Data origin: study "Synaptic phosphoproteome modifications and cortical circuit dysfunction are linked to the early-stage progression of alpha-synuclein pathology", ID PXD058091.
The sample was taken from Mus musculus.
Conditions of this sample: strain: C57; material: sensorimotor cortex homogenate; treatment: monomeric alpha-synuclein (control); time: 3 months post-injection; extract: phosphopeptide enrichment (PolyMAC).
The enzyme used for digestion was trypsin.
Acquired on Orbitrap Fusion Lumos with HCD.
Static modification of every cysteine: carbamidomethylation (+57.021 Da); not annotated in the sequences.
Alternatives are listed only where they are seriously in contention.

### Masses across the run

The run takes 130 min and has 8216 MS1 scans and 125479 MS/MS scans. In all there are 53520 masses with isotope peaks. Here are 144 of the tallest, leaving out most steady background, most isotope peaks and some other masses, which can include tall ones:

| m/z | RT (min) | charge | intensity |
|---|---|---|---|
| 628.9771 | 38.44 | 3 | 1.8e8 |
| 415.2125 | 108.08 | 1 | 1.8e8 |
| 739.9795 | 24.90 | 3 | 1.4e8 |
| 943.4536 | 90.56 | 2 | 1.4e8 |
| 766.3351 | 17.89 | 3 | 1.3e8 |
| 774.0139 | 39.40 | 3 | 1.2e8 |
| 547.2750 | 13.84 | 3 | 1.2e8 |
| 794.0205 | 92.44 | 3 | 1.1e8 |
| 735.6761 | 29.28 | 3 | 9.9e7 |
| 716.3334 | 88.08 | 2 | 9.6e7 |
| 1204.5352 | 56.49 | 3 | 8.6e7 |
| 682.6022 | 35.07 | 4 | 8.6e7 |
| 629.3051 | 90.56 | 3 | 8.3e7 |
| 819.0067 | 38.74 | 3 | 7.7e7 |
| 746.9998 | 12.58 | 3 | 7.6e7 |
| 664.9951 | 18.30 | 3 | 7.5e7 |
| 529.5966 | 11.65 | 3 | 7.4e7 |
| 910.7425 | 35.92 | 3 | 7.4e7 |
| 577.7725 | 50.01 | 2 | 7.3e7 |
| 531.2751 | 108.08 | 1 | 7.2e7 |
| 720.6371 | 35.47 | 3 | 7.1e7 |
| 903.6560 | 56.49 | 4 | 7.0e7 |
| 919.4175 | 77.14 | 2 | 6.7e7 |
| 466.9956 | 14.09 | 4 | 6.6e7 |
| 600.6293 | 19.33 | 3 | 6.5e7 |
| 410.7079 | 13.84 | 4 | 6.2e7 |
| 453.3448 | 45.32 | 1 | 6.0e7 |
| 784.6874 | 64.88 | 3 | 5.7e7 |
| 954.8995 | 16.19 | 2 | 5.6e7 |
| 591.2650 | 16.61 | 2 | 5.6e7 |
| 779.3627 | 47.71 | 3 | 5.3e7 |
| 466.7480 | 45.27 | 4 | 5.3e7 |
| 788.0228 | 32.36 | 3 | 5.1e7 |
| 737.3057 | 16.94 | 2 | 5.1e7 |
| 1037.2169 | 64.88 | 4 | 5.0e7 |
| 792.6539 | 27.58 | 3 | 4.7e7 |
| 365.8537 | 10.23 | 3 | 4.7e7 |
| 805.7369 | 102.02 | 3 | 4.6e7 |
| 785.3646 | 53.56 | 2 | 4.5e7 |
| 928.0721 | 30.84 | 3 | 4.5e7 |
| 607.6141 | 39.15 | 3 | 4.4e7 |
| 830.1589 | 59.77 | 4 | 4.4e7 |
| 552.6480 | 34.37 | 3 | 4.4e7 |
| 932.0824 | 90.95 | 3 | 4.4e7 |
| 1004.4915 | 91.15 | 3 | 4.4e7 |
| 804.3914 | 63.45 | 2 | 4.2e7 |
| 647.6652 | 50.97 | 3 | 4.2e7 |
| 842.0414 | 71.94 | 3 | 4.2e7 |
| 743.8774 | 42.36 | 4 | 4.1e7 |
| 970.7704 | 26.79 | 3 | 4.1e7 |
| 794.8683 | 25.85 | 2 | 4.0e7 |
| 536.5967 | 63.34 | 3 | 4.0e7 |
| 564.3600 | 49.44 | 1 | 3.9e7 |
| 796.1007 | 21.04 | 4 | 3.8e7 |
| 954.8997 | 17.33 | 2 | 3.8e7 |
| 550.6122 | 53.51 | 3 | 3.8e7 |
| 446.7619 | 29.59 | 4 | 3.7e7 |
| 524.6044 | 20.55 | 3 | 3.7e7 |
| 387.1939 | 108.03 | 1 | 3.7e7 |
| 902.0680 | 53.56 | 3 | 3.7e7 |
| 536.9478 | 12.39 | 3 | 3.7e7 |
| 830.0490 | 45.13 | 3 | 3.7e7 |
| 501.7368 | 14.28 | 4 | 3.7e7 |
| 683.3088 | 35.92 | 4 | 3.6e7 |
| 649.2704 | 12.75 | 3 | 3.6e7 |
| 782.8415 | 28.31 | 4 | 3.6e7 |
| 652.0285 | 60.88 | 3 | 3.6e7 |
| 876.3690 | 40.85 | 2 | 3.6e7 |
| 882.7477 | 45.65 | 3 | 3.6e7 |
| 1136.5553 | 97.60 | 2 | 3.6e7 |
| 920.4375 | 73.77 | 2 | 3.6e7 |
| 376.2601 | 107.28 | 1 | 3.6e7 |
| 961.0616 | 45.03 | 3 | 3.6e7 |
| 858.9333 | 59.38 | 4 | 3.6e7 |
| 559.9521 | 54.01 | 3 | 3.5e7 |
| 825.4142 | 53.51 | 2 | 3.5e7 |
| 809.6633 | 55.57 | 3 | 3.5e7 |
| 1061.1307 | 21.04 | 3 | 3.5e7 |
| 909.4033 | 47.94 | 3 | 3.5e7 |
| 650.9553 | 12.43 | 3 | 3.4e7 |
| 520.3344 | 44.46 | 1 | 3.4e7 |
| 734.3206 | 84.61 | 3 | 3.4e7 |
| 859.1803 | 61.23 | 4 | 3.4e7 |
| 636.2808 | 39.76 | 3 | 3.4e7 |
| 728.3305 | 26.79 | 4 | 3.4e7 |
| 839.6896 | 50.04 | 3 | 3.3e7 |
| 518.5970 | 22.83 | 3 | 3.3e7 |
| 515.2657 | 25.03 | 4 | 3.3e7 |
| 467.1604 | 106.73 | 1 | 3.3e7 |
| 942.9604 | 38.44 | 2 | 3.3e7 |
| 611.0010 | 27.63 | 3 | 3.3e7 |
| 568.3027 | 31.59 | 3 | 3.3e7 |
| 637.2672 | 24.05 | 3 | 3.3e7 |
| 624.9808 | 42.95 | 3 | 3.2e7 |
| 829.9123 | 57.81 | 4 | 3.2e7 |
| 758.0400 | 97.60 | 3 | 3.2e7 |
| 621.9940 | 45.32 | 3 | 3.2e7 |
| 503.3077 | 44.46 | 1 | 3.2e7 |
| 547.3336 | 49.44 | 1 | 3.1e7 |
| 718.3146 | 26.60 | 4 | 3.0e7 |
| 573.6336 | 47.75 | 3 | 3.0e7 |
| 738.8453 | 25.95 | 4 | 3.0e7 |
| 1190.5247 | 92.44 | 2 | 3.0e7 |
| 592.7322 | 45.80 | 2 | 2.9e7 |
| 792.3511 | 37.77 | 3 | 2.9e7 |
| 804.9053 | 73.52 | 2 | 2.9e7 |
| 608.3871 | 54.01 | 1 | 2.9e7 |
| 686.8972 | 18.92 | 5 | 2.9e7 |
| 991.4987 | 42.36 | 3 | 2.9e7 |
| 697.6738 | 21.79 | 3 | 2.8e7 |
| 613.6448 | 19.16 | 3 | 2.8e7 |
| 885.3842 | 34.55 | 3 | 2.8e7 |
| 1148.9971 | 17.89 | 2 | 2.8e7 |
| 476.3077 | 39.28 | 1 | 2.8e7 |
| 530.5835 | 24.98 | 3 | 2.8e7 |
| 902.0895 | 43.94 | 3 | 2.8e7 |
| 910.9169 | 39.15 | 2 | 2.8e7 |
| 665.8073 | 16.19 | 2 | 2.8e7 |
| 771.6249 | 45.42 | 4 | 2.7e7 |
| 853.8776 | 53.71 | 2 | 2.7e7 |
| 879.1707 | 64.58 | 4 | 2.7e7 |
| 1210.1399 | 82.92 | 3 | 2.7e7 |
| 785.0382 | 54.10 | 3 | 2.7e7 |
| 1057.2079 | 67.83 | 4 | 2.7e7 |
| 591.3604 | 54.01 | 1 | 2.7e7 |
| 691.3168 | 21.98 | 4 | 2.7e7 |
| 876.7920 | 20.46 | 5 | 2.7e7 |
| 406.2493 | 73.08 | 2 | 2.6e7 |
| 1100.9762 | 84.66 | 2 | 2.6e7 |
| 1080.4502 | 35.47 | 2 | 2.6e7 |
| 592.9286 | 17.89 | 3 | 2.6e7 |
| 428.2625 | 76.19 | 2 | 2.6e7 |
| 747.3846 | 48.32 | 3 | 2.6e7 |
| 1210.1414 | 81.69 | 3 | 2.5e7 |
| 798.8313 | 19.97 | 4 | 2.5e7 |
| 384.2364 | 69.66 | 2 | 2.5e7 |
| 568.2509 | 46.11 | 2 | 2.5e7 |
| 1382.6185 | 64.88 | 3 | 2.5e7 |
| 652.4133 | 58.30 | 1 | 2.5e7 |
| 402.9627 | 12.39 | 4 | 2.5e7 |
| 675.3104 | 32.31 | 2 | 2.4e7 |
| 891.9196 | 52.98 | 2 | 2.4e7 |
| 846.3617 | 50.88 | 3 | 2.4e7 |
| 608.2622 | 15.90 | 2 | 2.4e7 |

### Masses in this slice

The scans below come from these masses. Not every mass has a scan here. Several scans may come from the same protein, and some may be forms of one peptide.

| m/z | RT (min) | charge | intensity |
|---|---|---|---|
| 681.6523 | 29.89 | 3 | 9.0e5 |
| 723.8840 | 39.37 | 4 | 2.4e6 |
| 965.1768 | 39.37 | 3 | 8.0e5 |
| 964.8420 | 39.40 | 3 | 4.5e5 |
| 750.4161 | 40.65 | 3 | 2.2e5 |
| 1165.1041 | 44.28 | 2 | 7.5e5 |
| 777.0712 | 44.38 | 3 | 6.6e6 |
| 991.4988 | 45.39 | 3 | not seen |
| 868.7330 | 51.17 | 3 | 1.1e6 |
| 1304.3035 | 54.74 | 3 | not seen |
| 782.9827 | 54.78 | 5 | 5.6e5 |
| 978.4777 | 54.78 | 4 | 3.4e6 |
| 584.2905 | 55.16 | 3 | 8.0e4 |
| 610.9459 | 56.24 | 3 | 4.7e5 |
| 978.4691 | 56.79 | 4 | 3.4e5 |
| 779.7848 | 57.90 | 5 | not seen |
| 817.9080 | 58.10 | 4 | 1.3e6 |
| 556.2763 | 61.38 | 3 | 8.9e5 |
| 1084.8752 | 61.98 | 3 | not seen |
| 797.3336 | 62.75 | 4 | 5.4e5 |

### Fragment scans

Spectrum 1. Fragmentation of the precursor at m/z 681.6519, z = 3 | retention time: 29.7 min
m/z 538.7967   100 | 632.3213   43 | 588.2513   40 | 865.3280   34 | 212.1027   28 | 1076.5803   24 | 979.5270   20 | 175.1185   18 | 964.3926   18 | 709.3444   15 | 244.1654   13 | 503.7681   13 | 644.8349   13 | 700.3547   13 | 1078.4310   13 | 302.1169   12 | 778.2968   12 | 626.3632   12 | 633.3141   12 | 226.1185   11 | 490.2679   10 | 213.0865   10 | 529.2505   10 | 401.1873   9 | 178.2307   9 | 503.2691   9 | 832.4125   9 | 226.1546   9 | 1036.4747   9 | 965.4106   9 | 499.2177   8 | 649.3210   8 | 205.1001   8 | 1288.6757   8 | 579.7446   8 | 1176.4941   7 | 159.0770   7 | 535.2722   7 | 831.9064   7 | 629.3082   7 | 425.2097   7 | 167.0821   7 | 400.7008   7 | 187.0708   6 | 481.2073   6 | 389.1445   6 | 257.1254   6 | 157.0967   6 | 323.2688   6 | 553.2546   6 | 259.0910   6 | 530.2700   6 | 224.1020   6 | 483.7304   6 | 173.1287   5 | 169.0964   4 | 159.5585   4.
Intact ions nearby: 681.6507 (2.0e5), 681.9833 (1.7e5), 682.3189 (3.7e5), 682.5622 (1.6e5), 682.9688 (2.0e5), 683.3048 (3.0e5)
Assigned peaks: 175.12 y1 +R | 626.36 y5 | 979.53 y9 | 490.27 y9²⁺ | 1076.58 y10 +P | 538.80 y10²⁺ | 1288.68 y12 +PD | 644.83 y12²⁺ | 700.35 y13-NH3²⁺ | 302.12 b3-H3PO4 | 401.19 b4-H3PO4 | 529.25 b5-H3PO4 | 257.13 int. AAN
Best candidate: T[Phospho]MSVQQPDPPAANPKPER - 0.45; TMS[Phospho]VQQPDPPAANPKPER - 0.40
From: Membrane-associated phosphatidylinositol transfer protein 3 (Pitpnm3, Q3UHE1)

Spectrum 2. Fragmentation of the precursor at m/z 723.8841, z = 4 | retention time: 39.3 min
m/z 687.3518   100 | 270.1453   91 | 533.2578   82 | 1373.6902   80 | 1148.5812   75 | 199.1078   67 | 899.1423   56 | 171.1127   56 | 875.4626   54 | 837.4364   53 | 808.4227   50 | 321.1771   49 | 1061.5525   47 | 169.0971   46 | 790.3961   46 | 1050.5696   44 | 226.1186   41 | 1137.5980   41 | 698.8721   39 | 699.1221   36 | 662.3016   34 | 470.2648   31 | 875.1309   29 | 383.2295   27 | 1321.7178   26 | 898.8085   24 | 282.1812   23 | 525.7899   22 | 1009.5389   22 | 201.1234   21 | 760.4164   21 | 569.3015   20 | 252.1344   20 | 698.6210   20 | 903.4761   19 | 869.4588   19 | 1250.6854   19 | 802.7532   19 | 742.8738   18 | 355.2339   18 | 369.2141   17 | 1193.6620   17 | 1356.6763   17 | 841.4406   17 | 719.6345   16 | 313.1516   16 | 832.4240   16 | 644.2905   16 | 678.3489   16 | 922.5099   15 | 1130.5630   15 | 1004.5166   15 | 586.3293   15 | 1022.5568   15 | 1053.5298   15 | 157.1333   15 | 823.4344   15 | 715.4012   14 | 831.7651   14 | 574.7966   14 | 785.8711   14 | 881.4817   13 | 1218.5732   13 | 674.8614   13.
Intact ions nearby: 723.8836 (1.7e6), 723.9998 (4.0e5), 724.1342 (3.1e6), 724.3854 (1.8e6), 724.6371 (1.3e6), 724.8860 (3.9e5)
Assigned peaks: 321.18 y3 +SSK | 533.26 y5 +PD | 662.30 y6 +E | 790.40 y7 +K | 903.48 y8 +L | 1004.52 y9 +T | 1061.55 y10 +G | 1148.58 y11 +S | 574.80 y11²⁺ | 1373.69 y13 +PQ | 687.35 y13²⁺ | 808.42 y22³⁺ | 837.44 y23³⁺ +S | 875.13 y24³⁺ +L | 898.81 y25³⁺ +A | 698.62 y26⁴⁺ +P | 199.11 b2 +TP | 270.15 b3 +A | 383.23 b4 +L | 470.26 b5 +S | 760.42 b14²⁺ | 644.29 y6-H2O | 1130.56 y11-H2O | 1356.68 y13-NH3 | 742.87 y14-NH3²⁺ | 252.13 b3-H2O | 678.35 b7-NH3 | 171.11 a2 | 355.23 a4 | 719.63 precursor-NH3⁴⁺ | 169.10 int. PA | 201.12 int. LS | 226.12 int. PQ | 282.18 int. PAL | 313.15 int. SPQ | 369.21 int. PALS | 698.87 y26⁴⁺ iso1 | 699.12 y26⁴⁺ iso2 | 875.46 y24³⁺ iso1 | 899.14 y25³⁺ iso1
Best candidate: TPALSPQRPLTTQQPQSGTLKEPDSSK - 0.99
From: Synapsin-2 (Syn2, Q64332)

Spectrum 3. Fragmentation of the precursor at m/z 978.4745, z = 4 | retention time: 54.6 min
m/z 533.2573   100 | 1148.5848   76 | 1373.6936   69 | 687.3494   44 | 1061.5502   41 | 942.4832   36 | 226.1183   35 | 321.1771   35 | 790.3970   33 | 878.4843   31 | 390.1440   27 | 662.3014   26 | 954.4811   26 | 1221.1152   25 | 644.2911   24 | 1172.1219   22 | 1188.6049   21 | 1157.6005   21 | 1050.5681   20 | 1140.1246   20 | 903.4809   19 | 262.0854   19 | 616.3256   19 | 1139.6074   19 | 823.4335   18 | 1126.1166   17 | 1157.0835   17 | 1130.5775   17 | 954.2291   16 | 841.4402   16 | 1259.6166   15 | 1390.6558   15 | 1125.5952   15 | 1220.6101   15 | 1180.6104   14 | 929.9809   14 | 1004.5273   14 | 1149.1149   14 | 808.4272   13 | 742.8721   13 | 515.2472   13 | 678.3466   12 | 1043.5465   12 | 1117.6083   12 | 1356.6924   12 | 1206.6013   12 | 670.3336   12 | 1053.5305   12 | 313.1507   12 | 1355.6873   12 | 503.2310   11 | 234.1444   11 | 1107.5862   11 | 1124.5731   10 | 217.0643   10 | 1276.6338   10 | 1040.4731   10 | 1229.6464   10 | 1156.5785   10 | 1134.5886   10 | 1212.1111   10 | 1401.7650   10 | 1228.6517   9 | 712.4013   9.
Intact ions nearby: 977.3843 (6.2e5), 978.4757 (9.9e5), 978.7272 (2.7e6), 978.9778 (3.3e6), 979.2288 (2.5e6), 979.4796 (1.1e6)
Compared with scan 2, this peptide measures about 1018.36 Da heavier. Recurring here: that scan's y7, y8, y9, y10, y11, y13, y13²⁺ and y22³⁺.
Assigned peaks: 234.14 y2 +SK | 321.18 y3 +S | 533.26 y5 +PD | 662.30 y6 +E | 790.40 y7 +K | 903.48 y8 +L | 1004.53 y9 +T | 1061.55 y10 +G | 1148.58 y11 +S | 1276.63 y12 +Q | 1373.69 y13 +P | 687.35 y13²⁺ | 808.43 y22³⁺ | 1043.55 y28³⁺ | 262.09 b2 +M[Oxidation]N | 390.14 b3 +Q | 503.23 b4 +L | 1040.47 b8 | 515.25 y5-H2O | 644.29 y6-H2O | 1130.58 y11-H2O | 1259.62 y12-NH3 | 1355.69 y13-H2O | 678.35 y13-H2O²⁺ | 742.87 y14-NH3²⁺ | 841.44 b7-H3PO4 | 942.48 b8-H3PO4 | 1390.66 b12-H3PO4 | 1156.58 b20-H3PO4²⁺ | 1220.61 b21-H3PO4²⁺ | 226.12 int. PQ | 313.15 int. PQS | 1157.08 b20-H3PO4²⁺ iso1 | 1221.12 b21-H3PO4²⁺ iso1 | 1356.69 y13-H2O iso1
Best candidate: M[Oxidation]NQLLS[Phospho]RTPALS[Phospho]PQRPLTTQQPQSGTLKEPDSSK - 0.60; M[Oxidation]NQLLSRT[Phospho]PALS[Phospho]PQRPLTTQQPQSGTLKEPDSSK - 0.30
From: Synapsin-2 (Syn2, Q64332)

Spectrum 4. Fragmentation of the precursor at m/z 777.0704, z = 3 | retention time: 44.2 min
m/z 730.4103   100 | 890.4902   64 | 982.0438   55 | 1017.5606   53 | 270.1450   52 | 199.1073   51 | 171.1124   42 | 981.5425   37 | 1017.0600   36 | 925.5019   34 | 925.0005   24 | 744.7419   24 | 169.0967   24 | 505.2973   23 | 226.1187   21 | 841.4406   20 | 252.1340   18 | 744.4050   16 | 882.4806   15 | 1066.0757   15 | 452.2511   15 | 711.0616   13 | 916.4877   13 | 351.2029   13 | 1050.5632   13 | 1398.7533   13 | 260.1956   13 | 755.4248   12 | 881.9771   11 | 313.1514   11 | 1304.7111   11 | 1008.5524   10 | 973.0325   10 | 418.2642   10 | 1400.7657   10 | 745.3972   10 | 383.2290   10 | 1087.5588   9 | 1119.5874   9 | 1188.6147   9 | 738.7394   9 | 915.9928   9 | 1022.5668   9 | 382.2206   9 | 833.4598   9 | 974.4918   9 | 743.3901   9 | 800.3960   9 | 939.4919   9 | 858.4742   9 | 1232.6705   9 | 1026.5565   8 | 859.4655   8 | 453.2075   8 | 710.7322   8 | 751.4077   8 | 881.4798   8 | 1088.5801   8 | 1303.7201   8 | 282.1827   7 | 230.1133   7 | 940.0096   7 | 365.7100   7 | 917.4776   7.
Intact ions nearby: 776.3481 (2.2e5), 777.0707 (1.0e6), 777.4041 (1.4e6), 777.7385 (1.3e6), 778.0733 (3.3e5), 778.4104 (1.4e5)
Relative to scan 2, this peptide measures about 563.32 Da lighter. Recurring here: scan 2's b2, b3 and b4.
Assigned peaks: 260.20 y2 +LK | 418.26 y4 +GT | 505.30 y5 +S | 730.41 y7 +PQ | 365.71 y7²⁺ | 858.47 y8 +Q | 1087.56 y10 +TQ | 1188.61 y11 +T | 1398.75 y13 +PL | 890.49 y16²⁺ +PQR | 199.11 b2 +TP | 270.15 b3 +A | 383.23 b4 +L | 800.40 b14²⁺ | 841.44 y8-NH3 | 881.48 y16-H2O²⁺ | 881.98 y16-NH3²⁺ | 925.00 y17-H3PO4²⁺ | 981.54 y18-H3PO4²⁺ | 1017.06 y19-H3PO4²⁺ | 252.13 b3-H2O | 452.25 b5-H3PO4 | 833.46 b8-H3PO4 | 751.41 b14-H3PO4²⁺ | 171.11 a2 | 744.41 precursor-H3PO4³⁺ | 169.10 int. PA | 226.12 int. PQ | 230.11 int. TQ | 282.18 int. PAL | 313.15 int. PQS | 382.22 int. PQR | 744.74 precursor-H3PO4³⁺ iso1 | 882.48 y16-NH3²⁺ iso1 | 925.50 y17-H3PO4²⁺ iso1 | 982.04 y18-H3PO4²⁺ iso1 | 1017.56 y19-H3PO4²⁺ iso1
Best candidate: TPALS[Phospho]PQRPLTTQQPQSGTLK - 0.99
From: Synapsin-2 (Syn2, Q64332)

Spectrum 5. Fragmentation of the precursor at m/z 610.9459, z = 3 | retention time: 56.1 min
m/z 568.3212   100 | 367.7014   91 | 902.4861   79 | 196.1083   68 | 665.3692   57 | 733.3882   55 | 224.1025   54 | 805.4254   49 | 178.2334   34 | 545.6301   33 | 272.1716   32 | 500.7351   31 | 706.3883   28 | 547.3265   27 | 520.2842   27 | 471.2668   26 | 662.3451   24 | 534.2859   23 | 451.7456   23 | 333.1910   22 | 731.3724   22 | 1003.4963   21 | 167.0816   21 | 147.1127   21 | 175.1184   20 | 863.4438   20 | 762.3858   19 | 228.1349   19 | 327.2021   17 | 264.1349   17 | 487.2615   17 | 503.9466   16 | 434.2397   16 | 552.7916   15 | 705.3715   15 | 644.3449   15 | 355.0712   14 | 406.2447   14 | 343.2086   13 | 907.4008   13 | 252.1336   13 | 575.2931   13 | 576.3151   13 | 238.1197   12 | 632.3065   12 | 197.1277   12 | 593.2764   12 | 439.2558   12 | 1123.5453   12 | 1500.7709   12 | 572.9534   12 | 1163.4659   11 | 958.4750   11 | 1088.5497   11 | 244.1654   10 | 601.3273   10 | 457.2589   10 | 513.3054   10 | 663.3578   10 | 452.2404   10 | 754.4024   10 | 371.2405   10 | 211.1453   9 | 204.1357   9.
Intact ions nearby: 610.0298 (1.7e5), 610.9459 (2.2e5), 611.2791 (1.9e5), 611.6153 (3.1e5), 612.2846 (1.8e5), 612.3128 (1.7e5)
Assigned peaks: 175.12 y1 +R | 272.17 y2 +P | 343.21 y3 +A | 471.27 y4 +Q | 568.32 y5 +P | 665.37 y6 +P | 333.19 y6²⁺ | 500.74 y9²⁺ +PAS[Phospho] | 367.70 y7-H3PO4²⁺ | 805.43 y8-H3PO4 | 902.49 y9-H3PO4 | 451.75 y9-H3PO4²⁺ | 487.26 y10-H3PO4²⁺ | 1088.55 y11-H3PO4 | 601.33 y12-H3PO4²⁺ | 706.39 y14-H3PO4²⁺ | 224.10 b3-H3PO4 | 434.24 b5-H3PO4 | 547.33 b6-H3PO4 | 662.35 b7-H3PO4 | 733.39 b8-H3PO4 | 211.15 int. PL | 439.26 int. PLLD
Best candidate: GS[Phospho]PPLLDAPAS[Phospho]PPQAPR - 0.99
From: Membrane-associated phosphatidylinositol transfer protein 3 (Pitpnm3, Q3UHE1)
Probable second peptide in the scan: INVYYNEATGGNYVPR/3 at m/z 610.63, with 228.13 b2 | 327.20 b3 | 371.24 y3 | 705.37 y6 | 762.39 y7

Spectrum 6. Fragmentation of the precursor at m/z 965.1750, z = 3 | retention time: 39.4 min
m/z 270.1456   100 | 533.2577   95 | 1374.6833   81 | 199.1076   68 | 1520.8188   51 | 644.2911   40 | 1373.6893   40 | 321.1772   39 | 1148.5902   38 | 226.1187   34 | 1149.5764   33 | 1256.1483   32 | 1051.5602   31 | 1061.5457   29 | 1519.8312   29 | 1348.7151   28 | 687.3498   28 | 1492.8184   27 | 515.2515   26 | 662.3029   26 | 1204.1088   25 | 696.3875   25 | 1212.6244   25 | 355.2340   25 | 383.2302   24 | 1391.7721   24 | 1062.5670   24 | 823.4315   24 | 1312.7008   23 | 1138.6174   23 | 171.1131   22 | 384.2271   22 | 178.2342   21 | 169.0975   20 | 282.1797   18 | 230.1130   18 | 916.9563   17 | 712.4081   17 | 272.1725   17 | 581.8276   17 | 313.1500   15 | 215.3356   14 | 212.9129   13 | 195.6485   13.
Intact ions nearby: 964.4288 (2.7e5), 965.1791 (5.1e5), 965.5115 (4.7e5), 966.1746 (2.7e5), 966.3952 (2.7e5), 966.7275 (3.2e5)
Relative to scan 2, the neutral mass is about 1.00 Da heavier. Recurring here: scan 2's b4, y3, y5, y6, y10, y11, y13 and y13²⁺.
Assigned peaks: 321.18 y3 +SSK | 533.26 y5 +PD | 662.30 y6 +E | 1061.55 y10 | 1148.59 y11 +S | 1373.69 y13 +PQ | 687.35 y13²⁺ | 916.96 y17²⁺ | 1212.62 y22²⁺ | 1256.15 y23²⁺ +S | 1312.70 y24²⁺ +L | 199.11 b2 +TP | 270.15 b3 +A | 383.23 b4 +L | 581.83 b11²⁺ | 1391.77 b13 +TQ | 696.39 b13²⁺ | 1520.82 b14 +Q[Deamidated] | 515.25 y5-H2O | 644.29 y6-H2O | 1204.11 y22-NH3²⁺ | 171.11 a2 | 355.23 a4 | 1492.82 a14 | 169.10 int. PA | 226.12 int. PQ | 230.11 int. TQ | 282.18 int. PAL | 313.15 int. SPQ
Best candidate: TPALSPQRPLTTQQ[Deamidated]PQSGTLKEPDSSK - 0.85; TPALSPQRPLTTQQPQ[Deamidated]SGTLKEPDSSK - 0.05
From: Synapsin-2 (Syn2, Q64332)

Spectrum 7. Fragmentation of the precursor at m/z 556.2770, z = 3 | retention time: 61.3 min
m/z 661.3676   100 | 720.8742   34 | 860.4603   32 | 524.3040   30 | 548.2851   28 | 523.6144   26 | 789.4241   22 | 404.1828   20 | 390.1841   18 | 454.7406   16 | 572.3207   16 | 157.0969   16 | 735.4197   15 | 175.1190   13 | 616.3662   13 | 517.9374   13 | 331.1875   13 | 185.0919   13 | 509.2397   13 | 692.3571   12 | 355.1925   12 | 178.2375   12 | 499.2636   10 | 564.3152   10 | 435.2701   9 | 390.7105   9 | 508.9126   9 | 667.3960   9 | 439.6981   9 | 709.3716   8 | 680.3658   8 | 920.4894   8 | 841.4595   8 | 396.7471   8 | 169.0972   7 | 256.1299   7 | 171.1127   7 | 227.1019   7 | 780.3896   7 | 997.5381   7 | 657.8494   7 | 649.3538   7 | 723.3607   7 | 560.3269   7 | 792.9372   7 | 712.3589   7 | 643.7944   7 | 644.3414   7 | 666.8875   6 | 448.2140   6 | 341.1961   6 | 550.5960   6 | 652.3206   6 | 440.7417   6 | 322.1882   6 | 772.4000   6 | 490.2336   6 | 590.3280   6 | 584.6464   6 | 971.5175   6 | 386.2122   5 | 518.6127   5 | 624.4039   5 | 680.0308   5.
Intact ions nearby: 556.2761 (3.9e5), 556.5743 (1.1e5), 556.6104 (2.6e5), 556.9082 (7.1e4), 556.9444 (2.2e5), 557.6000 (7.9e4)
Assigned peaks: 175.12 y1 +R | 435.27 y3 +FL | 564.32 y4 +E | 661.37 y5 +P | 331.19 y5²⁺ | 789.42 y6 +Q | 860.46 y7 +A | 499.26 y8²⁺ +H | 657.85 y11²⁺ +FGL | 404.18 b7²⁺ | 439.70 b8²⁺ +A | 644.34 y5-NH3 | 772.40 y6-NH3 | 386.21 y6-H2O²⁺ | 692.36 y12-H3PO4²⁺ | 720.87 y13-H3PO4²⁺ | 169.10 b2-NH3 | 572.32 b6-H3PO4 | 709.37 b7-H3PO4 | 355.19 b7-H3PO4²⁺ | 390.71 b8-H3PO4²⁺ | 454.74 b9-H3PO4²⁺ | 523.61 precursor-H3PO4³⁺ | 550.60 precursor-NH3³⁺ | 171.11 int. GL | 227.10 int. PE | 322.19 int. LHA
Best candidate: KGS[Phospho]FGLHAQPEFLR - 0.99
From: Membrane-associated phosphatidylinositol transfer protein 3 (Pitpnm3, Q3UHE1)

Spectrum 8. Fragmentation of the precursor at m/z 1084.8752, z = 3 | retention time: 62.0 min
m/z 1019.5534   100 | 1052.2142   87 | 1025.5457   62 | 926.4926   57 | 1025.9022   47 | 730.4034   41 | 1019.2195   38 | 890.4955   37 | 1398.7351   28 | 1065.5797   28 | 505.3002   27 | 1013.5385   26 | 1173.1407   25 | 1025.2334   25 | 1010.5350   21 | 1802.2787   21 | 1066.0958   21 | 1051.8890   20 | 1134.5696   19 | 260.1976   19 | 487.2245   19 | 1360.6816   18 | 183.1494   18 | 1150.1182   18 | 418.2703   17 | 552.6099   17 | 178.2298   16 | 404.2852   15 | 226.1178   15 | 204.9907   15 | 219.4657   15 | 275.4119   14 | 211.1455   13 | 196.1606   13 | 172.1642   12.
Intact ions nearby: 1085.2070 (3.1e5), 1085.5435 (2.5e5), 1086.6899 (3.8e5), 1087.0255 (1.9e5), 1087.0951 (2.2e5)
Assigned peaks: 260.20 y2 +LK | 418.27 y4 +GT | 505.30 y5 +S | 730.40 y7 +PQ | 1398.74 y13 | 890.50 y16²⁺ +PQR | 487.22 b4 | 1065.58 y20-H3PO4²⁺ | 926.49 b8-H3PO4 | 1051.89 precursor-H3PO4³⁺ | 1052.21 precursor-H3PO4³⁺ iso1
Best candidate: MNQLLSRT[Phospho]PALS[Phospho]PQRPLTTQQPQSGTLK with an M+1 precursor - 0.65; MNQLLS[Phospho]RTPALS[Phospho]PQRPLTTQQPQSGTLK with an M+1 precursor - 0.25
From: Synapsin-2 (Syn2, Q64332)

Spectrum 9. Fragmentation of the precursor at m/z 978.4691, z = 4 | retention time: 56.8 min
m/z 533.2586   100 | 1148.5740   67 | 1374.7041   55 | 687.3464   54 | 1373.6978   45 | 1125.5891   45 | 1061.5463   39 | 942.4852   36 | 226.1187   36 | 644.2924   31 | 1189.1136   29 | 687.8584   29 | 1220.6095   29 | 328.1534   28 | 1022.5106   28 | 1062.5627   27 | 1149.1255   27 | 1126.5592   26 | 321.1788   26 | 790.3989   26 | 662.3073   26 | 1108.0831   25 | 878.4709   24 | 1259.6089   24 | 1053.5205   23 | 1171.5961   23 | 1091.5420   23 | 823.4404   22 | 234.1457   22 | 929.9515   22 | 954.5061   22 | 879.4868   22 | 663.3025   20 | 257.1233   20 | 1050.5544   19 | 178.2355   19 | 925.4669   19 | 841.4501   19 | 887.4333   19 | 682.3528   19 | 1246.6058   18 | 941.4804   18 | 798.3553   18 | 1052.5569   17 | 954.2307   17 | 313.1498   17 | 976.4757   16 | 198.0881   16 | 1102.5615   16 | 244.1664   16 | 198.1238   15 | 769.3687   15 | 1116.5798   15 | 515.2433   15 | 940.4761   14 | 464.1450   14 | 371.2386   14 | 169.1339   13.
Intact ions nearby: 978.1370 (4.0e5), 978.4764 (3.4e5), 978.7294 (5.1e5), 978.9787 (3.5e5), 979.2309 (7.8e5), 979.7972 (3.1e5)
Assigned peaks: 234.15 y2 +SK | 321.18 y3 +S | 533.26 y5 +PD | 662.31 y6 +E | 790.40 y7 +K | 1061.55 y10 +GTL | 1148.57 y11 +S | 1373.70 y13 +PQ | 687.35 y13²⁺ | 925.47 y25³⁺ | 515.24 y5-H2O | 644.29 y6-H2O | 1259.61 y12-NH3 | 198.09 b2-CH4SO | 942.49 b8-H3PO4 | 1220.61 b21-H3PO4²⁺ | 313.15 int. PQS | 1374.70 y13 iso1
Best candidate: M[Oxidation]NQLLSRT[Phospho]PALS[Phospho]PQRPLTTQQPQSGTLKEPDSSK - 0.40; M[Oxidation]NQLLS[Phospho]RTPALS[Phospho]PQRPLTTQQPQSGTLKEPDSSK - 0.30
From: Synapsin-2 (Syn2, Q64332), if the peptide is right

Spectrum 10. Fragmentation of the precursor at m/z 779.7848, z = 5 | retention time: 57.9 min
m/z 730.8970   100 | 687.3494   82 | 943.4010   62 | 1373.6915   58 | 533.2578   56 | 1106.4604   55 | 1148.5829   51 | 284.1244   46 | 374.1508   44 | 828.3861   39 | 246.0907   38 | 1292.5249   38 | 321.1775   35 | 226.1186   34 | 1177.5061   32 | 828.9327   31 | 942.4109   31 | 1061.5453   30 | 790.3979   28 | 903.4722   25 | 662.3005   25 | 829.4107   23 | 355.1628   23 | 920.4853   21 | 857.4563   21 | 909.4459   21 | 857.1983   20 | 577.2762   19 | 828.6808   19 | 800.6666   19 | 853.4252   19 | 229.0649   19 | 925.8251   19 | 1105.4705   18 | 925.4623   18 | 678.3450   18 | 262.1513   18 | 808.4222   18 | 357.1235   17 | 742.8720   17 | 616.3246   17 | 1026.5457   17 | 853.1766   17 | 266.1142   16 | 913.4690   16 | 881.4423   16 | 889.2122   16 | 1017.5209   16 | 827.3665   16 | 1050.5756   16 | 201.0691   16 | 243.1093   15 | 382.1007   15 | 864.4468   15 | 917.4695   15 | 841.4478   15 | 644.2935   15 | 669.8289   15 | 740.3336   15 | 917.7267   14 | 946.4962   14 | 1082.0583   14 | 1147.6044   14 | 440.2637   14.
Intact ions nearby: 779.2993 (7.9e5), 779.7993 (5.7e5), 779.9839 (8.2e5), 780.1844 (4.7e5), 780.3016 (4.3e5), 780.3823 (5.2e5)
Assigned peaks: 321.18 y3 +SSK | 533.26 y5 +PD | 662.30 y6 +E | 790.40 y7 +K | 903.47 y8 +L | 1061.55 y10 +GT | 1148.58 y11 +S | 1373.69 y13 +PQ | 687.35 y13²⁺ | 808.42 y22³⁺ | 925.46 y25³⁺ +ALS[Phospho] | 246.09 b2 +MN | 374.15 b3 +Q | 644.29 y6-H2O | 678.35 y13-H2O²⁺ | 742.87 y14-NH3²⁺ | 229.06 b2-NH3 | 357.12 b3-NH3
Best candidate: MNQLLS[Phospho]RTPALS[Phospho]PQRPLTTQQPQSGTLKEPDSSK - 0.45; MNQLLS[Phospho]RT[Phospho]PALSPQRPLTTQQPQSGTLKEPDSSK - 0.30; MNQLLS[Phospho]RTPALSPQRPLT[Phospho]TQQPQSGTLKEPDSSK - 0.05
From: Synapsin-2 (Syn2, Q64332), if the peptide is right

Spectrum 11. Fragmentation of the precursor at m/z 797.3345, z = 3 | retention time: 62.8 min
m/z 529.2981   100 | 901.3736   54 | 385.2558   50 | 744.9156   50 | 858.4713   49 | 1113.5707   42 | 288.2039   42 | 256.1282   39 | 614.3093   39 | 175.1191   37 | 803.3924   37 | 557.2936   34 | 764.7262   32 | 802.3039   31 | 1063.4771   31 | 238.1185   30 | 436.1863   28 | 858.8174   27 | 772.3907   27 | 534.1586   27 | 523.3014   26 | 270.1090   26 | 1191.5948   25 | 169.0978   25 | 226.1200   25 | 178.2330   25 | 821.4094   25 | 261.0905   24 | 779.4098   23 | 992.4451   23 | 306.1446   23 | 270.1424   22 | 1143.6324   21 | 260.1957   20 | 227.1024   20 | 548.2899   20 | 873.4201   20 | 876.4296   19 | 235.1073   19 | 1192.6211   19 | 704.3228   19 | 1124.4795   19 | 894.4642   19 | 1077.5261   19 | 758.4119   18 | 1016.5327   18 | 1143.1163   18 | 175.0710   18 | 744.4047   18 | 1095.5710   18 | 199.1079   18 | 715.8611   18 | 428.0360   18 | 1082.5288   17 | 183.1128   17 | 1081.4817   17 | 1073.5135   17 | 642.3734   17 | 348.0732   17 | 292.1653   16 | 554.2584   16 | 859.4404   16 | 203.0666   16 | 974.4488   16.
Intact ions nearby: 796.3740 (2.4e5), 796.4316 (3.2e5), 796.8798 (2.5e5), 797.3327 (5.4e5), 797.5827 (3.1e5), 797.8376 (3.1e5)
Assigned peaks: 260.20 y2 +LK | 529.30 y5 +PGD | 642.37 y6 +L | 858.47 y8 +SE | 1016.53 y10 +GT | 1113.57 y11 +P | 557.29 y11²⁺ | 203.07 b2 +SD | 1095.57 y11-H2O | 548.29 y11-H2O²⁺ | 175.07 a2 | 238.12 int. PGT-H2O | 256.13 int. PGT | 270.11 int. PGD
Best candidate: SDDGLS[Phospho]AASS[Phospho]PEPGTSELPGDLK - 0.40; SDDGLSAAS[Phospho]S[Phospho]PEPGTSELPGDLK - 0.25; SDDGLS[Phospho]AAS[Phospho]SPEPGTSELPGDLK - 0.15; S[Phospho]DDGLSAASS[Phospho]PEPGTSELPGDLK - 0.05
From: B-cell lymphoma/leukemia 11B (Bcl11b, Q99PV8)

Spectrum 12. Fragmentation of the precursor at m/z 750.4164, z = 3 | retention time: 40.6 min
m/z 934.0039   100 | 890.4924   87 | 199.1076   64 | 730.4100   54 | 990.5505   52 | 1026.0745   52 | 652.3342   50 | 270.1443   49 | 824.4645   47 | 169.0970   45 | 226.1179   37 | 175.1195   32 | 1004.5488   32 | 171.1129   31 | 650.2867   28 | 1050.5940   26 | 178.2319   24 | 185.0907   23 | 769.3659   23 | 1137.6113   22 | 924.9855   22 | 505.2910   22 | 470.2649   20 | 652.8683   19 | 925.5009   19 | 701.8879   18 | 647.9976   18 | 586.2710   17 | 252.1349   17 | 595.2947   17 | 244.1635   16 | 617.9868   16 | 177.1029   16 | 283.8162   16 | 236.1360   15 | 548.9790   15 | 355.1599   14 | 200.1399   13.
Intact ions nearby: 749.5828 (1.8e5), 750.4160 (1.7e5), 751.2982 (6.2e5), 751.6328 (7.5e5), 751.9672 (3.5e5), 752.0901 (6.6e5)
Relative to scan 4, this peptide measures about 79.96 Da lighter. Shared peaks include that scan's b2, b3, y5, y7 and y16²⁺.
Assigned peaks: 505.29 y5 | 730.41 y7 +PQ | 890.49 y16²⁺ | 934.00 y17²⁺ +S | 990.55 y18²⁺ +L | 1026.07 y19²⁺ +A | 199.11 b2 +TP | 270.14 b3 +A | 470.26 b5 +LS | 924.99 y17-H2O²⁺ | 925.50 y17-NH3²⁺ | 252.13 b3-H2O | 171.11 a2 | 169.10 int. PA | 185.09 int. SP | 226.12 int. PQ
Best candidate: TPALSPQRPLTTQQPQSGTLK - 0.90
From: Synapsin-2 (Syn2, Q64332)

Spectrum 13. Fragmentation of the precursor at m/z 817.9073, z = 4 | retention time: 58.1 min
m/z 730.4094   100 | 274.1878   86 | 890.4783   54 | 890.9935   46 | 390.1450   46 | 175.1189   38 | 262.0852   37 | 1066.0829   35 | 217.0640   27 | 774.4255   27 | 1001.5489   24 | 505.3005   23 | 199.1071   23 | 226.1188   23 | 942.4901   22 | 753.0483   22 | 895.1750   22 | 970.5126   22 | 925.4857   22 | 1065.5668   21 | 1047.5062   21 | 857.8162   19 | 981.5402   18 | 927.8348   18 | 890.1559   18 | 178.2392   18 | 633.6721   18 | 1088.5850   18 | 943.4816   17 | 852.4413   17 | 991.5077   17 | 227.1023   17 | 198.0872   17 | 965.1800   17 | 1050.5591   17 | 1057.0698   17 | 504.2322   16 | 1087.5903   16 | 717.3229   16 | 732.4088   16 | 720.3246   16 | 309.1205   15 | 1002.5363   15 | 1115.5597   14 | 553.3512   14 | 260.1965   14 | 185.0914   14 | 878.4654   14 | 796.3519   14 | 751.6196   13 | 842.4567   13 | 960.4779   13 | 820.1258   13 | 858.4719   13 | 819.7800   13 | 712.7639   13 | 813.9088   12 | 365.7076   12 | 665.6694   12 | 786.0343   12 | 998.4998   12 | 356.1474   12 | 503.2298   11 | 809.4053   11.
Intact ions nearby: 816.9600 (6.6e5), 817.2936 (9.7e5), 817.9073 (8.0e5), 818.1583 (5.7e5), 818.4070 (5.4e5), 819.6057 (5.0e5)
Assigned peaks: 260.20 y2 +LK | 505.30 y5 +SGT | 730.41 y7 +PQ | 365.71 y7²⁺ | 858.47 y8 +Q | 1087.59 y10 +TQ | 890.48 y16²⁺ | 262.09 b2 +M[Oxidation]N | 390.15 b3 +Q | 503.23 b4 +L | 981.54 y18-H3PO4²⁺ | 198.09 b2-CH4SO | 942.49 b8-H3PO4 | 991.51 b17-H3PO4²⁺ | 504.23 b4 iso1 | 1088.59 y10 iso1
Best candidate: M[Oxidation]NQLLSRT[Phospho]PALS[Phospho]PQRPLTTQQPQSGTLK with an M+1 precursor - 0.55; M[Oxidation]NQLLS[Phospho]RTPALS[Phospho]PQRPLTTQQPQSGTLK with an M+1 precursor - 0.35
From: Synapsin-2 (Syn2, Q64332)

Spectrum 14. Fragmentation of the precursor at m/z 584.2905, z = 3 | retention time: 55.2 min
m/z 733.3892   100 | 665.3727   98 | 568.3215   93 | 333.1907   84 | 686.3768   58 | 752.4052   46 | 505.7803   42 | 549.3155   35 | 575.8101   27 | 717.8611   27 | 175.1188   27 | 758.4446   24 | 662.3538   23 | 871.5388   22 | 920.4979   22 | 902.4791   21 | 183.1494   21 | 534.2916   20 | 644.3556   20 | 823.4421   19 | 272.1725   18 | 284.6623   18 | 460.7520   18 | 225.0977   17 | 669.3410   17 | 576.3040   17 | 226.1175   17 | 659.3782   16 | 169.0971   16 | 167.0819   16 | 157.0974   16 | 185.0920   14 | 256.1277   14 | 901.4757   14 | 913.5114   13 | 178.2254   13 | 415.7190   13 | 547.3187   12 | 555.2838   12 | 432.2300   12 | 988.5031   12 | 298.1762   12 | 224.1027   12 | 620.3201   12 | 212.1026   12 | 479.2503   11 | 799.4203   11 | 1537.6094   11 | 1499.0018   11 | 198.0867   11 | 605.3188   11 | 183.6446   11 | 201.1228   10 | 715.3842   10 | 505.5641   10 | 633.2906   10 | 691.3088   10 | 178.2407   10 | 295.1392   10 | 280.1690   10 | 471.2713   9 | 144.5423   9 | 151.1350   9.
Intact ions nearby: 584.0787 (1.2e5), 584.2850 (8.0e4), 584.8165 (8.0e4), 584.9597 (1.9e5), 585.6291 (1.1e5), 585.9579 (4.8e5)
Relative to scan 5, the neutral mass is about 79.97 Da lighter. Recurring here: scan 5's y1, y2, y4, y5, y6 and y6²⁺. Moved by the same mass, divided by the ion's charge: that scan's y9²⁺ to 460.75.
Assigned peaks: 175.12 y1 +R | 272.17 y2 +P | 471.27 y4 +QA | 568.32 y5 +P | 284.66 y5²⁺ | 665.37 y6 +P | 333.19 y6²⁺ | 752.41 y7 +S | 823.44 y8 +A | 920.50 y9 +P | 460.75 y9²⁺ | 902.48 y9-H2O | 224.10 b3-H3PO4 | 547.32 b6-H3PO4 | 662.35 b7-H3PO4 | 733.39 b8-H3PO4 | 901.48 b10-H3PO4 | 988.50 b11-H3PO4 | 157.10 int. SP-CO | 167.08 int. SP-H2O | 169.10 int. AP | 185.09 int. SP | 226.12 int. PQ
Best candidate: GS[Phospho]PPLLDAPASPPQAPR - 0.99
From: Membrane-associated phosphatidylinositol transfer protein 3 (Pitpnm3, Q3UHE1)
Probable second peptide in the scan: TGPNLHGLFGR/2 at m/z 584.82, with 256.13 b3 | 549.32 y5 | 620.32 b6 | 686.38 y6

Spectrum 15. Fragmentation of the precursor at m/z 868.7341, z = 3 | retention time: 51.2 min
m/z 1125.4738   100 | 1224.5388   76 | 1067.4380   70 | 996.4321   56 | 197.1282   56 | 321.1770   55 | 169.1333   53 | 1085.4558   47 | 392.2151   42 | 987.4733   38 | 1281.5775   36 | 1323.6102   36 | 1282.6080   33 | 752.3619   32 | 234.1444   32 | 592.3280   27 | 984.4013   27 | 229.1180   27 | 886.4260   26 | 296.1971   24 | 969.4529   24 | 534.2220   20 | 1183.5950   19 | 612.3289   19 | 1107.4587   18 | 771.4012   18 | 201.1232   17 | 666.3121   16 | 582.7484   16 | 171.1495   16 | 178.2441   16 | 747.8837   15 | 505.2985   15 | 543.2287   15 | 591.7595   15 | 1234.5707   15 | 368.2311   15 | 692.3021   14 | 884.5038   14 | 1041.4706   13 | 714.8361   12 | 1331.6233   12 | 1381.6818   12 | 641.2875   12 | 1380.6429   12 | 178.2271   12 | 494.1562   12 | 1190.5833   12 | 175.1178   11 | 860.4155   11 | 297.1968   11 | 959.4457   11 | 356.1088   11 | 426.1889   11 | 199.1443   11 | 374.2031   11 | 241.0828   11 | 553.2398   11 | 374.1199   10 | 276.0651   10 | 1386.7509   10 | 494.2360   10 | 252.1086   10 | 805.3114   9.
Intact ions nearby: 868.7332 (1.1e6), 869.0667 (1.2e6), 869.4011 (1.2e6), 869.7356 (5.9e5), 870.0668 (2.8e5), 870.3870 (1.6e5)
Assigned peaks: 234.14 y2 +SK | 321.18 y3 +S | 392.22 y4 +A | 505.30 y5 +L | 592.33 y6 +S | 752.36 y7 +C | 996.43 y9 +ED | 1125.47 y10 +E | 1224.54 y11 +V | 1323.61 y12 +V | 553.24 b5 | 984.40 b9 | 1085.46 b10 +T | 543.23 b10²⁺ | 591.76 b11²⁺ +P | 1281.58 b12 +V | 641.29 b12²⁺ | 1380.64 b13 +V | 374.20 y4-H2O | 1107.46 y10-H2O | 368.23 b4-H3PO4 | 771.40 b8-H3PO4 | 426.19 b8-H2O²⁺ | 886.43 b9-H3PO4 | 987.47 b10-H3PO4 | 1067.44 b10-H2O | 494.24 b10-H3PO4²⁺ | 534.22 b10-H2O²⁺ | 582.75 b11-H2O²⁺ | 1183.60 b12-H3PO4 | 169.13 int. PV-CO | 171.15 int. VV-CO | 197.13 int. PV | 199.14 int. VV | 201.12 int. IS | 229.12 int. VE | 276.07 int. DC | 296.20 int. PVV | 356.11 int. EED-H2O | 374.12 int. EED
Best candidate: KGS[Phospho]ISSTQDTPVVVEEDCSLASSK - 0.55; KGSIS[Phospho]STQDTPVVVEEDCSLASSK - 0.30; KGSISS[Phospho]TQDTPVVVEEDCSLASSK - 0.05
From: Membrane-associated phosphatidylinositol transfer protein 3 (Pitpnm3, Q3UHE1)

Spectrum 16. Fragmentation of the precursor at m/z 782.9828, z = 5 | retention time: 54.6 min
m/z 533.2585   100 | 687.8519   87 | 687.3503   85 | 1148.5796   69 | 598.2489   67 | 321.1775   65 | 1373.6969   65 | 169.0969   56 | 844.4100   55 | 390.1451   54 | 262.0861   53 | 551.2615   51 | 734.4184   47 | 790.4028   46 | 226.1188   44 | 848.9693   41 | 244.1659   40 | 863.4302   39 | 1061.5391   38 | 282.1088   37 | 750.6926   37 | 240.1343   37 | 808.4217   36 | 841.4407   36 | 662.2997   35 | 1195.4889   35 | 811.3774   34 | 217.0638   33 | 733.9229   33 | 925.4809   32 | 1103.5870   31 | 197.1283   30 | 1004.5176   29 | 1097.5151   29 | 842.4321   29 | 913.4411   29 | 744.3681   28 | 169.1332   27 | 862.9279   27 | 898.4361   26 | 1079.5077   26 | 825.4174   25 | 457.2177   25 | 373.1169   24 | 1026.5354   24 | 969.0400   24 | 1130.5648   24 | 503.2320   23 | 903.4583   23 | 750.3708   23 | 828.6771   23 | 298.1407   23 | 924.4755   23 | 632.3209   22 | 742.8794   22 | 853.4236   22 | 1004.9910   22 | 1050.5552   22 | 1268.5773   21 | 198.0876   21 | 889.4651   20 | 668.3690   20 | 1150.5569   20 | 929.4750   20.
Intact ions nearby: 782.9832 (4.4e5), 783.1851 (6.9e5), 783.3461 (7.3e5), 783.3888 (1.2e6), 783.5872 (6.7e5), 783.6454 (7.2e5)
Assigned peaks: 321.18 y3 +SSK | 533.26 y5 +PD | 662.30 y6 +E | 790.40 y7 +K | 1004.52 y9 +TL | 1061.54 y10 +G | 1148.58 y11 +S | 1373.70 y13 +PQ | 687.35 y13²⁺ | 808.42 y22³⁺ | 262.09 b2 +M[Oxidation]N | 390.15 b3 +Q | 503.23 b4 +L | 1130.56 y11-H2O | 198.09 b2-CH4SO | 373.12 b3-NH3 | 841.44 b7-H2O | 744.37 b13-H3PO4²⁺ | 687.85 y13²⁺ iso1
Best candidate: M[Oxidation]NQLLSRT[Phospho]PALS[Phospho]PQRPLTTQQPQSGTLKEPDSSK - 0.35; M[Oxidation]NQLLS[Phospho]RTPALS[Phospho]PQRPLTTQQPQSGTLKEPDSSK - 0.20; M[Oxidation]NQLLS[Phospho]RT[Phospho]PALSPQRPLTTQQPQSGTLKEPDSSK - 0.15
From: Synapsin-2 (Syn2, Q64332), if the peptide is right

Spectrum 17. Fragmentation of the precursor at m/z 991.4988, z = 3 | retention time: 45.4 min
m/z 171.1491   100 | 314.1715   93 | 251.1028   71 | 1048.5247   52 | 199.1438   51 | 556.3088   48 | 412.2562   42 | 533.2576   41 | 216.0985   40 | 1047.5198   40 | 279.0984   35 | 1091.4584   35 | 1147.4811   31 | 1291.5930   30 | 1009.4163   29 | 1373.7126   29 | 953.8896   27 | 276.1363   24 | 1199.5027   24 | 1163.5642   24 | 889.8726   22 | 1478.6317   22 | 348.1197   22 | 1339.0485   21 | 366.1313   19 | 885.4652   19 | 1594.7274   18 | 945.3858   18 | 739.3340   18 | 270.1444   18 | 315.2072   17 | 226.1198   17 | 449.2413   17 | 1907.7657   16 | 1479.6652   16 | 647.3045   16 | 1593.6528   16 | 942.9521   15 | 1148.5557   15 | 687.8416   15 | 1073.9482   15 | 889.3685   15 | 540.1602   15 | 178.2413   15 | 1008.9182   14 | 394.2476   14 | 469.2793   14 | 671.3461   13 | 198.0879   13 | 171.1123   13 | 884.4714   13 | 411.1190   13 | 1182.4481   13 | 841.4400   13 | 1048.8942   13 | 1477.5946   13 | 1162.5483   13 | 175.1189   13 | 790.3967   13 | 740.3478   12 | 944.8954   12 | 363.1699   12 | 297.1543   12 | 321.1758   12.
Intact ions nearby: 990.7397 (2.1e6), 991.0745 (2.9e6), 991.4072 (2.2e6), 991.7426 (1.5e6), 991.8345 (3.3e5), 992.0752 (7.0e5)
Assigned peaks: 321.18 y3 +SSK | 533.26 y5 +PD | 790.40 y7 +KE | 1373.71 y13 | 270.14 b3 +TPA | 885.47 y8-H2O | 171.11 a2
Best candidate: TPALS[Phospho]PQRPLTTQQPQSGTLKEPDSSK - 0.45; T[Phospho]PALSPQRPLTTQQPQSGTLKEPDSSK - 0.10
From: Synapsin-2 (Syn2, Q64332), if the peptide is right

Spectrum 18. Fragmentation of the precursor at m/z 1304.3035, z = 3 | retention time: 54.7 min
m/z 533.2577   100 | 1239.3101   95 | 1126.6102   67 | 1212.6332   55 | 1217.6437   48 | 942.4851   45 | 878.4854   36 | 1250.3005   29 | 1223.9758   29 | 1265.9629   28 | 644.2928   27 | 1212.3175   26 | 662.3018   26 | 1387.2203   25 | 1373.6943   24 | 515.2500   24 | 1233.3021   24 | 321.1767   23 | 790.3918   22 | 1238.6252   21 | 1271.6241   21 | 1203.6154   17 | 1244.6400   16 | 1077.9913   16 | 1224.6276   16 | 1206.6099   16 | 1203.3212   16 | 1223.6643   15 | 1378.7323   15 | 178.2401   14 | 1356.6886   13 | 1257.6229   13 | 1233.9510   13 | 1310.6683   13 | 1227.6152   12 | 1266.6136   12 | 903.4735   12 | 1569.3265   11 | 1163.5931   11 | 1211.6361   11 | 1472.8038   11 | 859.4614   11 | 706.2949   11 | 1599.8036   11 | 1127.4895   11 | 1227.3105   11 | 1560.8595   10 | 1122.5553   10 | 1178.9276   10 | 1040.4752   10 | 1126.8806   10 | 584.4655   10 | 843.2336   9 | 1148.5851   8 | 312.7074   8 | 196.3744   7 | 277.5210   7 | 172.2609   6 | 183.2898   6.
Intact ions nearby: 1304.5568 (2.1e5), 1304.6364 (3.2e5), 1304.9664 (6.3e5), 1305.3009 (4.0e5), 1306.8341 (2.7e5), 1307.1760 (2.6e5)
Compared with scan 2, this peptide measures about 1018.38 Da heavier. The peaks in common include that scan's y3, y5, y6, y7, y8, y11 and y13.
Assigned peaks: 321.18 y3 +SSK | 533.26 y5 +PD | 662.30 y6 +E | 790.39 y7 +K | 903.47 y8 +L | 1148.59 y11 +SGT | 1373.69 y13 +PQ | 1163.59 y21²⁺ | 859.46 b7 | 1040.48 b8 +T[Phospho] | 515.25 y5-H2O | 644.29 y6-H2O | 1356.69 y13-NH3 | 1203.62 y22-NH3²⁺ | 1387.22 y26-H3PO4²⁺ | 942.49 b8-H3PO4 | 1223.66 b11-H3PO4 | 1271.62 precursor-H3PO4³⁺
Best candidate: M[Oxidation]NQLLSRT[Phospho]PALS[Phospho]PQRPLTTQQPQSGTLKEPDSSK - 0.50; M[Oxidation]NQLLSRT[Phospho]PALSPQRPLTT[Phospho]QQPQSGTLKEPDSSK - 0.10; M[Oxidation]NQLLS[Phospho]RTPALS[Phospho]PQRPLTTQQPQSGTLKEPDSSK - 0.10; M[Oxidation]NQLLSRT[Phospho]PALSPQRPLT[Phospho]TQQPQSGTLKEPDSSK - 0.10
From: Synapsin-2 (Syn2, Q64332)

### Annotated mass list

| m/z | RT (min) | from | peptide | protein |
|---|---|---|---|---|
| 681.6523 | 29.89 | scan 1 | T[Phospho]MSVQQPDPPAANPKPER (site uncertain) | Pitpnm3 |
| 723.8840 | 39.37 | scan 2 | TPALSPQRPLTTQQPQSGTLKEPDSSK | Syn2 |
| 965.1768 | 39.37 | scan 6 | TPALSPQRPLTTQQ[Deamidated]PQSGTLKEPDSSK (site uncertain) | Syn2 |
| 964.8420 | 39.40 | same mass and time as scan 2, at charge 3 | TPALSPQRPLTTQQPQSGTLKEPDSSK | Syn2 |
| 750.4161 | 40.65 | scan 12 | TPALSPQRPLTTQQPQSGTLK | Syn2 |
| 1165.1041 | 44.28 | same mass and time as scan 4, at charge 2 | TPALS[Phospho]PQRPLTTQQPQSGTLK | Syn2 |
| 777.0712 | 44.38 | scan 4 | TPALS[Phospho]PQRPLTTQQPQSGTLK | Syn2 |
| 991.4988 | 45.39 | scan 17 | TPALS[Phospho]PQRPLTTQQPQSGTLKEPDSSK (only a guess) | Syn2, if the peptide is right |
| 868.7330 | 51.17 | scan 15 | KGS[Phospho]ISSTQDTPVVVEEDCSLASSK (site uncertain) | Pitpnm3 |
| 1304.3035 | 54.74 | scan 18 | M[Oxidation]NQLLSRT[Phospho]PALS[Phospho]PQRPLTTQQPQSGTLKEPDSSK (site uncertain) | Syn2 |
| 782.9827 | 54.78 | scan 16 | M[Oxidation]NQLLSRT[Phospho]PALS[Phospho]PQRPLTTQQPQSGTLKEPDSSK (only a guess) | Syn2, if the peptide is right |
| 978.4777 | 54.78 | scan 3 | M[Oxidation]NQLLS[Phospho]RTPALS[Phospho]PQRPLTTQQPQSGTLKEPDSSK (site uncertain) | Syn2 |
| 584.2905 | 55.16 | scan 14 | GS[Phospho]PPLLDAPASPPQAPR | Pitpnm3 |
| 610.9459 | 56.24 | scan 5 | GS[Phospho]PPLLDAPAS[Phospho]PPQAPR | Pitpnm3 |
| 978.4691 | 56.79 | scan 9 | M[Oxidation]NQLLSRT[Phospho]PALS[Phospho]PQRPLTTQQPQSGTLKEPDSSK (only a guess) | Syn2, if the peptide is right |
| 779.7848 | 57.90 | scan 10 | MNQLLS[Phospho]RTPALS[Phospho]PQRPLTTQQPQSGTLKEPDSSK (only a guess) | Syn2, if the peptide is right |
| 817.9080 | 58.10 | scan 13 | M[Oxidation]NQLLSRT[Phospho]PALS[Phospho]PQRPLTTQQPQSGTLK with an M+1 precursor (site uncertain) | Syn2 |
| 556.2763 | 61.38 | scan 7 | KGS[Phospho]FGLHAQPEFLR | Pitpnm3 |
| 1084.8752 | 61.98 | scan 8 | MNQLLSRT[Phospho]PALS[Phospho]PQRPLTTQQPQSGTLK with an M+1 precursor (site uncertain) | Syn2 |
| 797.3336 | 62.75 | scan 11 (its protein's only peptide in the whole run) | SDDGLS[Phospho]AASS[Phospho]PEPGTSELPGDLK (site uncertain) | Bcl11b (rests on one peptide) |

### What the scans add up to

- Scans 1, 5, 7, 14 and 15: 4 peptides of Membrane-associated phosphatidylinositol transfer protein 3 (Pitpnm3, Q3UHE1). These scans cover residues 293-316, 494-510, 905-918 and 926-943 of its 974 residues.
- Scans 2, 3, 4, 6, 8, 12, 13 and 18: 4 peptides of Synapsin-2 (Syn2, Q64332). These scans cover residues 415-448 of its 586 residues. Scans 9, 10, 16 and 17 may belong here too.